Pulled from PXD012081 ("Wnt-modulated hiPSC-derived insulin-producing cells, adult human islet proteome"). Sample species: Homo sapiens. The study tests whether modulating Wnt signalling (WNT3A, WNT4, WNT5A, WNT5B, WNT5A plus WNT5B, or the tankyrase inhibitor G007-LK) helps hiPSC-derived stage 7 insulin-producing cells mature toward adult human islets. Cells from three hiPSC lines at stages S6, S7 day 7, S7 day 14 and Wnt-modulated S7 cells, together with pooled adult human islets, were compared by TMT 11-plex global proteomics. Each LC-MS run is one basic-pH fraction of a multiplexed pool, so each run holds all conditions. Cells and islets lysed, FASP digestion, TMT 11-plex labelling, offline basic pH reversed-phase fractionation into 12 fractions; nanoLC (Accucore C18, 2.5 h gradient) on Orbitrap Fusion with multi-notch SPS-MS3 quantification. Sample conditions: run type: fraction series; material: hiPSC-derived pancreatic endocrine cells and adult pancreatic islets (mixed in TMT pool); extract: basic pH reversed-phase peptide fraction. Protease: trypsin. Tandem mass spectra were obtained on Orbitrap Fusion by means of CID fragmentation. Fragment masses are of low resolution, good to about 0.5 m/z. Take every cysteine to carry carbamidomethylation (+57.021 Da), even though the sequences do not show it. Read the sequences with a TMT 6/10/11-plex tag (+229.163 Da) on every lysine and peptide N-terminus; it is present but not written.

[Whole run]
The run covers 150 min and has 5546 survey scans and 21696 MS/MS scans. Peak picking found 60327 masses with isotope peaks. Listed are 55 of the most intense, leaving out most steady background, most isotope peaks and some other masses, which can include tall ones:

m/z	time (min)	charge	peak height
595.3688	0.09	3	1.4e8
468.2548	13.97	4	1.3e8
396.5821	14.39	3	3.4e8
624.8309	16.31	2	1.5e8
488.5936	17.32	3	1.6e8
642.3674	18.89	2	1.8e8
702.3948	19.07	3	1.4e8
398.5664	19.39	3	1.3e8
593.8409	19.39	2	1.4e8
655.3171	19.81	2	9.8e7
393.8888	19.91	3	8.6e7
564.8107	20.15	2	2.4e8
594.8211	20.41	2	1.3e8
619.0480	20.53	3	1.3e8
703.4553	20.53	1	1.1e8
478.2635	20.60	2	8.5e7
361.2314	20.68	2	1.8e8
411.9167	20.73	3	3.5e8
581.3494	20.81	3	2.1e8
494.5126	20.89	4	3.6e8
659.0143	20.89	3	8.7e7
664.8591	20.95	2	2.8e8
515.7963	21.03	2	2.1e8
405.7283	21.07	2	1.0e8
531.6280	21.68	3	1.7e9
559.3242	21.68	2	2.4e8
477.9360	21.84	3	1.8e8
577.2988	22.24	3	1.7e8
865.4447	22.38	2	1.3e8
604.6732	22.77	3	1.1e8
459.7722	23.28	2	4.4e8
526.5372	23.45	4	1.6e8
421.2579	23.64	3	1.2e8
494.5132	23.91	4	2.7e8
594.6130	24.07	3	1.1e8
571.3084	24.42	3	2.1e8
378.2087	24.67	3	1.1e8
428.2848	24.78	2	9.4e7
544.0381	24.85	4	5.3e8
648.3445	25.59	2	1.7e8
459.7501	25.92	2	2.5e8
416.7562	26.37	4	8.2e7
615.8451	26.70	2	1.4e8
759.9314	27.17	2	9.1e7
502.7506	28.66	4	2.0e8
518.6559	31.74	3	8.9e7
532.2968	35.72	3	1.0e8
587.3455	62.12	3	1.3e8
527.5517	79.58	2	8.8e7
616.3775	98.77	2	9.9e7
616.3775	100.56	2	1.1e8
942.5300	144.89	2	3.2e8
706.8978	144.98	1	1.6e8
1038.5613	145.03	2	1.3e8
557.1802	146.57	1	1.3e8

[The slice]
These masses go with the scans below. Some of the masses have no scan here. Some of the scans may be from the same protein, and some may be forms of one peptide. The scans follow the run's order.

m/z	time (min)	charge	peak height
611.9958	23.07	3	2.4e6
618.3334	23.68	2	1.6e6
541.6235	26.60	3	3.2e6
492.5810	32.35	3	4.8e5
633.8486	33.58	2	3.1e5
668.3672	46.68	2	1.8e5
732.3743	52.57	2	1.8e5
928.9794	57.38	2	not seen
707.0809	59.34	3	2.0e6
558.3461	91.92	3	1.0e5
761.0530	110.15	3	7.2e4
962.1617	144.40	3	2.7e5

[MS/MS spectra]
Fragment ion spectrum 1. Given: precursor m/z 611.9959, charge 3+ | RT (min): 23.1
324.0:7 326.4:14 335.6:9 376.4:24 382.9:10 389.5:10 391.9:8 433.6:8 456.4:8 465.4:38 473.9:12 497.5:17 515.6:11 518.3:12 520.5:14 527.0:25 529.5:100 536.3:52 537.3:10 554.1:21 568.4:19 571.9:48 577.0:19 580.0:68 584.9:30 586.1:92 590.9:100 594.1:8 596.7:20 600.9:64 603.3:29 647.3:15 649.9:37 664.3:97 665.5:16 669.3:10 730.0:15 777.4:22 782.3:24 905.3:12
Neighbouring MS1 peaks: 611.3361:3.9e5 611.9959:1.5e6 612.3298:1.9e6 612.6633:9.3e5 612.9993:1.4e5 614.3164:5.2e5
Candidate: NSHTIM[Oxidation]QIQCK - 0.99
From: Phosphatidylinositol 4,5-bisphosphate 3-kinase catalytic subunit alpha isoform (PIK3CA, P42336)
Ions assigned:
324.0 7 ?
326.4 14 ?
335.6 9 ?
376.4 24 y1+
382.9 10 b5-H2O++
389.5 10 y4++
391.9 8 b5++
433.6 8 ?
456.4 8 b6-H2O++
465.4 38 b6++
473.9 12 ?
497.5 17 ?
515.6 11 ?
518.3 12 y2-H2O+ or y6-NH3++
520.5 14 ?
527.0 25 y6++
529.5 100 b7++
536.3 52 y2+
537.3 10 y2+ M+1
554.1 21 ?
568.4 19 b3+
571.9 48 ?
577.0 19 b8-H2O++
580.0 68 ?
584.9 30 ?
586.1 92 b8++
590.9 100 ?
594.1 8 ?
596.7 20 ?
600.9 64 ?
603.3 29 ?
647.3 15 y3-NH3+
649.9 37 b9++
664.3 97 y3+
665.5 16 y3+ M+1
669.3 10 b4+
730.0 15 b10++
777.4 22 y4+
782.3 24 b5+
905.3 12 y5+

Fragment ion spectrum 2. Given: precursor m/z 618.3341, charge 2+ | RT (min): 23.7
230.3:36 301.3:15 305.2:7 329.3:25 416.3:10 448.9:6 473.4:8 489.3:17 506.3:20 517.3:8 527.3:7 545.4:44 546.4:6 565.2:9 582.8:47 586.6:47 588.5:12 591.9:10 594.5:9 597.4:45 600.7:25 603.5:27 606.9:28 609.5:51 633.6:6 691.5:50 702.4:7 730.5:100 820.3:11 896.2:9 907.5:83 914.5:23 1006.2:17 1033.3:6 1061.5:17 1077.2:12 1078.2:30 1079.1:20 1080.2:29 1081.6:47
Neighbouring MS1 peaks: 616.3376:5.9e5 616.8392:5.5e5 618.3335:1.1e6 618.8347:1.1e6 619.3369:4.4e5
Candidate: VSEANPSFR - 0.99
From: Protocadherin beta-2 (PCDHB2, Q9Y5E7) (or a close relative)
Ions assigned:
230.3 36 ?
301.3 15 a1+
305.2 7 y2-NH3+
329.3 25 b1+
416.3 10 b2+
448.9 6 ?
473.4 8 ?
489.3 17 y4-NH3+
506.3 20 y4+
517.3 8 a3+
527.3 7 b3-H2O+
545.4 44 b3+
546.4 6 b3+ M+1
565.2 9 ?
582.8 47 ?
586.6 47 ?
588.5 12 ?
591.9 10 ?
594.5 9 ?
597.4 45 ?
600.7 25 ?
603.5 27 ?
606.9 28 ?
609.5 51 parent-H2O++
633.6 6 ?
691.5 50 y6+
702.4 7 a5+
730.5 100 b5+
820.3 11 y7+
896.2 9 ?
907.5 83 y8+
914.5 23 b7+
1006.2 17 ?
1033.3 6 ?
1061.5 17 b8+
1077.2 12 ?
1078.2 30 ?
1079.1 20 ?
1080.2 29 ?
1081.6 47 ?

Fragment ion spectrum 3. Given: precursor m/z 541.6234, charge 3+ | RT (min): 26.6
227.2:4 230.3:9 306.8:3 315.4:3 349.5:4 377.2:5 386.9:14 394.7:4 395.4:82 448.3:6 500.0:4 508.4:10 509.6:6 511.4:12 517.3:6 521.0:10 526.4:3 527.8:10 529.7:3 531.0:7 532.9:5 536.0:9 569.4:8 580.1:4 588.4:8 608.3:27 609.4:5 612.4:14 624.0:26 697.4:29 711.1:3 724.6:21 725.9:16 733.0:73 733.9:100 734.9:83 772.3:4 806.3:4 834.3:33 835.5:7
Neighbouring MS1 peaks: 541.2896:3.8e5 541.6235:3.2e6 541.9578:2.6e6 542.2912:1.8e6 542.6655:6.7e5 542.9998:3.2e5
Candidate: FACPECPKR - 0.99
From: Transcription factor Sp1 (SP1, P08047)
Ions assigned:
227.2 4 ?
230.3 9 ?
306.8 3 ?
315.4 3 y3++
349.5 4 ?
377.2 5 b1+
386.9 14 ?
394.7 4 ?
395.4 82 y4++
448.3 6 b2+
500.0 4 ?
508.4 10 y6++
509.6 6 ?
511.4 12 ?
517.3 6 ?
521.0 10 ?
526.4 3 ?
527.8 10 ?
529.7 3 ?
531.0 7 ?
532.9 5 ?
536.0 9 parent-H2O+++
569.4 8 ?
580.1 4 ?
588.4 8 y7++
608.3 27 b3+
609.4 5 b3+ M+1
612.4 14 y3-NH3+
624.0 26 y8++
697.4 29 ?
711.1 3 ?
724.6 21 ?
725.9 16 ?
733.0 73 ?
733.9 100 ?
734.9 83 ?
772.3 4 ?
806.3 4 ?
834.3 33 b5+
835.5 7 ?

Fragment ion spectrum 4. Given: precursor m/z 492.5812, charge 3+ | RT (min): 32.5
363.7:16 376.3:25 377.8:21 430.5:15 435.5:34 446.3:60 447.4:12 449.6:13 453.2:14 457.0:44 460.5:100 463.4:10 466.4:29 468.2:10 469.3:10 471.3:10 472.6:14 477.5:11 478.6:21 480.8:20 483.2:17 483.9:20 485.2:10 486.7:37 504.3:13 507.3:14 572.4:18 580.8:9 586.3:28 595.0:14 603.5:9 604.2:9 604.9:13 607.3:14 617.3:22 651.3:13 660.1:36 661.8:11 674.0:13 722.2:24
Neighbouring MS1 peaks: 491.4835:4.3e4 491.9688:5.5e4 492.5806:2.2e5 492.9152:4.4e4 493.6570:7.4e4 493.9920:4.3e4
Candidate: NCLHDDGFLR - 0.98
From: Inositol polyphosphate-4-phosphatase type I A (INPP4A, Q96PE3)
Ions assigned:
363.7 16 ?
376.3 25 ?
377.8 21 ?
430.5 15 y7++
435.5 34 b5++ or y3+
446.3 60 ?
447.4 12 ?
449.6 13 ?
453.2 14 ?
457.0 44 ?
460.5 100 ?
463.4 10 ?
466.4 29 ?
468.2 10 ?
469.3 10 ?
471.3 10 ?
472.6 14 ?
477.5 11 ?
478.6 21 ?
480.8 20 ?
483.2 17 ?
483.9 20 ?
485.2 10 ?
486.7 37 ?
504.3 13 b2+
507.3 14 ?
572.4 18 ?
580.8 9 ?
586.3 28 ?
595.0 14 b8++
603.5 9 ?
604.2 9 ?
604.9 13 ?
607.3 14 y5+
617.3 22 b3+
651.3 13 b9++
660.1 36 ?
661.8 11 ?
674.0 13 ?
722.2 24 y6+

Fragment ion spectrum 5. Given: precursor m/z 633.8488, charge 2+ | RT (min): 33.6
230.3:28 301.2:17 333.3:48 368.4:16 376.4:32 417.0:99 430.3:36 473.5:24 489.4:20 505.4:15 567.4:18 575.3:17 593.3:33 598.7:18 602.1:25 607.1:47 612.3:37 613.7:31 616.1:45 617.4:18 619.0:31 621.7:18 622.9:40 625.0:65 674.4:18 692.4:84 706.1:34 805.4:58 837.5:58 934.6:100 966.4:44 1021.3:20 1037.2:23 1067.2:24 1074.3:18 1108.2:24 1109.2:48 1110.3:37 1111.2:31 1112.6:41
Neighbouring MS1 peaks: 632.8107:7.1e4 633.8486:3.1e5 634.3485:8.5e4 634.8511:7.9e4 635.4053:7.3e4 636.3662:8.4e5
Candidate: AEYVIESAR - 0.99
From: Transcription factor SPT20 homolog (SUPT20H, Q8NEM7)
Ions assigned:
230.3 28 ?
301.2 17 b1+
333.3 48 y3+
368.4 16 ?
376.4 32 ?
417.0 99 ?
430.3 36 b2+
473.5 24 ?
489.4 20 ?
505.4 15 ?
567.4 18 ?
575.3 17 y5+ or b3-H2O+
593.3 33 b3+
598.7 18 ?
602.1 25 ?
607.1 47 ?
612.3 37 ?
613.7 31 ?
616.1 45 ?
617.4 18 ?
619.0 31 ?
621.7 18 ?
622.9 40 ?
625.0 65 parent-H2O++
674.4 18 y6+
692.4 84 b4+
706.1 34 ?
805.4 58 b5+
837.5 58 y7+
934.6 100 b6+
966.4 44 y8+
1021.3 20 ?
1037.2 23 ?
1067.2 24 ?
1074.3 18 ?
1108.2 24 ?
1109.2 48 ?
1110.3 37 ?
1111.2 31 ?
1112.6 41 ?

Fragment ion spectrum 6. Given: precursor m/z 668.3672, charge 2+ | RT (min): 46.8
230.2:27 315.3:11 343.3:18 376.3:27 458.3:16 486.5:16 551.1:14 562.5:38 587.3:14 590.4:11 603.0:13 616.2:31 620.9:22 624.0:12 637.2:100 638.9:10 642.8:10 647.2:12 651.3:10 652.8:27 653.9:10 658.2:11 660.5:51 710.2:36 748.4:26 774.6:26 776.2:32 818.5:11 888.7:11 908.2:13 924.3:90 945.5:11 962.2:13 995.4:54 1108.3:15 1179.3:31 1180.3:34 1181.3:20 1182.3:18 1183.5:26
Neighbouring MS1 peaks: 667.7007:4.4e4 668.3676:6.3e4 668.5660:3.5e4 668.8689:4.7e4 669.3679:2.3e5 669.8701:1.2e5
Candidate: no confident match

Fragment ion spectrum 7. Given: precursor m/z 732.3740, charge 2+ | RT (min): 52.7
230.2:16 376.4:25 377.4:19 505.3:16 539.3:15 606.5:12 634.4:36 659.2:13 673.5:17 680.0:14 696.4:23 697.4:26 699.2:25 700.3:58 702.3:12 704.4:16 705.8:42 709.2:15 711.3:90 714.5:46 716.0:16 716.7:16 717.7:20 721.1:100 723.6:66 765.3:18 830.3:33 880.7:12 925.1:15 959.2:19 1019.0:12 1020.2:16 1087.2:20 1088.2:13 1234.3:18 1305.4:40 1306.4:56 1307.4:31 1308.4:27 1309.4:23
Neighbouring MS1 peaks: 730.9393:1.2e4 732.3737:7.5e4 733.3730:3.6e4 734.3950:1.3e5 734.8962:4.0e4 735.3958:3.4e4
Candidate: FQEMCYK - 0.99
From: Phosphatidylinositol 4,5-bisphosphate 3-kinase catalytic subunit alpha isoform (PIK3CA, P42336)
Ions assigned:
230.2 16 ?
376.4 25 y1+
377.4 19 ?
505.3 16 b2+
539.3 15 y2+
606.5 12 ?
634.4 36 b3+
659.2 13 ?
673.5 17 ?
680.0 14 ?
696.4 23 ?
697.4 26 ?
699.2 25 y3+
700.3 58 ?
702.3 12 ?
704.4 16 ?
705.8 42 ?
709.2 15 ?
711.3 90 ?
714.5 46 ?
716.0 16 ?
716.7 16 ?
717.7 20 ?
721.1 100 ?
723.6 66 parent-H2O++
765.3 18 b4+
830.3 33 y4+
880.7 12 ?
925.1 15 b5+
959.2 19 y5+
1019.0 12 ?
1020.2 16 ?
1087.2 20 y6+
1088.2 13 y6+ M+1
1234.3 18 ?
1305.4 40 ?
1306.4 56 ?
1307.4 31 ?
1308.4 27 ?
1309.4 23 ?

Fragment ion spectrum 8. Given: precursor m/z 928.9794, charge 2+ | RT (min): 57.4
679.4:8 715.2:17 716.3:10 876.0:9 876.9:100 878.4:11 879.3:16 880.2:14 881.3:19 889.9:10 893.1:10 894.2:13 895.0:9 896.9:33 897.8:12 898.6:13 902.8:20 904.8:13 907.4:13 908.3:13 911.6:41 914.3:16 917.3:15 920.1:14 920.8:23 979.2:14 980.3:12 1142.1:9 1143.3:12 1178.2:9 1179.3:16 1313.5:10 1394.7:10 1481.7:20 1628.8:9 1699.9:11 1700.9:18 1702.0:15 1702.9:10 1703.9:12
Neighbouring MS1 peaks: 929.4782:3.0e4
Candidate: FSSQSNVYGLAGGAGGR - 0.90
From: KICSTOR complex protein kaptin (KPTN, Q9Y664)
Ions assigned:
679.4 8 b4+
715.2 17 y9+
716.3 10 y9+ M+1
876.0 9 ?
876.9 100 ?
878.4 11 y10+
879.3 16 ?
880.2 14 ?
881.3 19 ?
889.9 10 ?
893.1 10 ?
894.2 13 ?
895.0 9 ?
896.9 33 ?
897.8 12 ?
898.6 13 ?
902.8 20 ?
904.8 13 ?
907.4 13 ?
908.3 13 ?
911.6 41 ?
914.3 16 ?
917.3 15 ?
920.1 14 ?
920.8 23 ?
979.2 14 b7+
980.3 12 ?
1142.1 9 ?
1143.3 12 ?
1178.2 9 y13+
1179.3 16 ?
1313.5 10 ?
1394.7 10 ?
1481.7 20 ?
1628.8 9 ?
1699.9 11 ?
1700.9 18 ?
1702.0 15 ?
1702.9 10 ?
1703.9 12 ?

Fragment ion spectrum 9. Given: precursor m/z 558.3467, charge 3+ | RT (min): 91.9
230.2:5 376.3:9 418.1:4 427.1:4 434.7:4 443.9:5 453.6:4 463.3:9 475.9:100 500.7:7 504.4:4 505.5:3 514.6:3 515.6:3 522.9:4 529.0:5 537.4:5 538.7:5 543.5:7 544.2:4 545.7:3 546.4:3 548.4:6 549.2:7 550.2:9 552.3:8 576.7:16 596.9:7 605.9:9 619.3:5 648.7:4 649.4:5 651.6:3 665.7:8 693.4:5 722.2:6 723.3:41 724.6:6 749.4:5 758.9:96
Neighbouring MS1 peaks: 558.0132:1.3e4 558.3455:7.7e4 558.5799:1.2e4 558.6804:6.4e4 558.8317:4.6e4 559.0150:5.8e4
Candidate: FKTDFLSK - 0.99
From: Neurofibromin (NF1, P21359)
Ions assigned:
230.2 5 ?
376.3 9 y1+
418.1 4 ?
427.1 4 ?
434.7 4 ?
443.9 5 ?
453.6 4 ?
463.3 9 y2+
475.9 100 b4++
500.7 7 ?
504.4 4 ?
505.5 3 ?
514.6 3 ?
515.6 3 ?
522.9 4 ?
529.0 5 ?
537.4 5 ?
538.7 5 ?
543.5 7 ?
544.2 4 ?
545.7 3 ?
546.4 3 ?
548.4 6 ?
549.2 7 ?
550.2 9 ?
552.3 8 parent-H2O+++
576.7 16 ?
596.9 7 ?
605.9 9 b6++
619.3 5 ?
648.7 4 ?
649.4 5 ?
651.6 3 ?
665.7 8 ?
693.4 5 ?
722.2 6 ?
723.3 41 y4+
724.6 6 ?
749.4 5 ?
758.9 96 ?

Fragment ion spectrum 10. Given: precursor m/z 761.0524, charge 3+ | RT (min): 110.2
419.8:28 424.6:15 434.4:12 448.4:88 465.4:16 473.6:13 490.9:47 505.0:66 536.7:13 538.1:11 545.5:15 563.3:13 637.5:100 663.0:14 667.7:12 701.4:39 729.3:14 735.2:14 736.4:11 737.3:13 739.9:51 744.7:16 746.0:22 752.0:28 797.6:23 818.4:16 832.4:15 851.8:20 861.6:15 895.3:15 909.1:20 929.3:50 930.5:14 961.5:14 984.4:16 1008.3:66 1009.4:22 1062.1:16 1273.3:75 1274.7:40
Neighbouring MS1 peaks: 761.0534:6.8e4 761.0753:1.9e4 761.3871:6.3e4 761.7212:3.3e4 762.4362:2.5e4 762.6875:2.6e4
Candidate: WAVDHGIPSCPPNIMTTR - 0.90
From: Threonine aspartase 1 (TASP1, Q9H6P5)
Ions assigned:
419.8 28 b5++
424.6 15 ?
434.4 12 ?
448.4 88 b6++
465.4 16 y8++
473.6 13 ?
490.9 47 ?
505.0 66 b7++
536.7 13 ?
538.1 11 ?
545.5 15 y9++
563.3 13 ?
637.5 100 y11++
663.0 14 ?
667.7 12 b10-H2O++
701.4 39 b4+
729.3 14 ?
735.2 14 y6+
736.4 11 ?
737.3 13 ?
739.9 51 ?
744.7 16 ?
746.0 22 ?
752.0 28 ?
797.6 23 ?
818.4 16 ?
832.4 15 y7+
851.8 20 ?
861.6 15 ?
895.3 15 b6+
909.1 20 ?
929.3 50 y8+
930.5 14 y8+ M+1
961.5 14 ?
984.4 16 ?
1008.3 66 b7+
1009.4 22 b7+ M+1
1062.1 16 ?
1273.3 75 y11+
1274.7 40 ?

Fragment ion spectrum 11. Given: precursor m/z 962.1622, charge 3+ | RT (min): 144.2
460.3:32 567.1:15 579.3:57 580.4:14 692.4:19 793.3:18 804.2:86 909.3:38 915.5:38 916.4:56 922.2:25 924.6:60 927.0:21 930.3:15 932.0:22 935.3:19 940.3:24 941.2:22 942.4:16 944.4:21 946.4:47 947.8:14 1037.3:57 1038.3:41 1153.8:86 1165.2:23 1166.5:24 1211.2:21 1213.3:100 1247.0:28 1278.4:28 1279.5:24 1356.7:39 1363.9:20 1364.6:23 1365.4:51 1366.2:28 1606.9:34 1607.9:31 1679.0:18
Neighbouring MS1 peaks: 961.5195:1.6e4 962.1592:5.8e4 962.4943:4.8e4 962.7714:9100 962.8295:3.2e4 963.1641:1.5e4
Candidate: not identified

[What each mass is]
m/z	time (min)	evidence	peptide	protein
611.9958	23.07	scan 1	NSHTIM[Oxidation]QIQCK	PIK3CA
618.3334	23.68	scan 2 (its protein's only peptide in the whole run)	VSEANPSFR	PCDHB2 (or a close relative) (rests on one peptide)
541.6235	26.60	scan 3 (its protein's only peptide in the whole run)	FACPECPKR	SP1 (rests on one peptide)
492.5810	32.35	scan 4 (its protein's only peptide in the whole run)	NCLHDDGFLR	INPP4A (rests on one peptide)
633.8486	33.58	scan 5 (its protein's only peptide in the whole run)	AEYVIESAR	SUPT20H (rests on one peptide)
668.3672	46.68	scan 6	unlabelled	-
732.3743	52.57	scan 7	FQEMCYK	PIK3CA
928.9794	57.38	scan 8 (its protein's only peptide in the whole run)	FSSQSNVYGLAGGAGGR	KPTN (rests on one peptide)
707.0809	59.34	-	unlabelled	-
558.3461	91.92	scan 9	FKTDFLSK	NF1
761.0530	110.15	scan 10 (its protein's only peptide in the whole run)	WAVDHGIPSCPPNIMTTR	TASP1 (rests on one peptide)
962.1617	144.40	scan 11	unlabelled	-

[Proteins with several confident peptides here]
- Scans 1 and 7: 2 peptides of Phosphatidylinositol 4,5-bisphosphate 3-kinase catalytic subunit alpha isoform (PIK3CA, P42336). These scans cover residues 853-863 and 980-986 of its 1068 residues.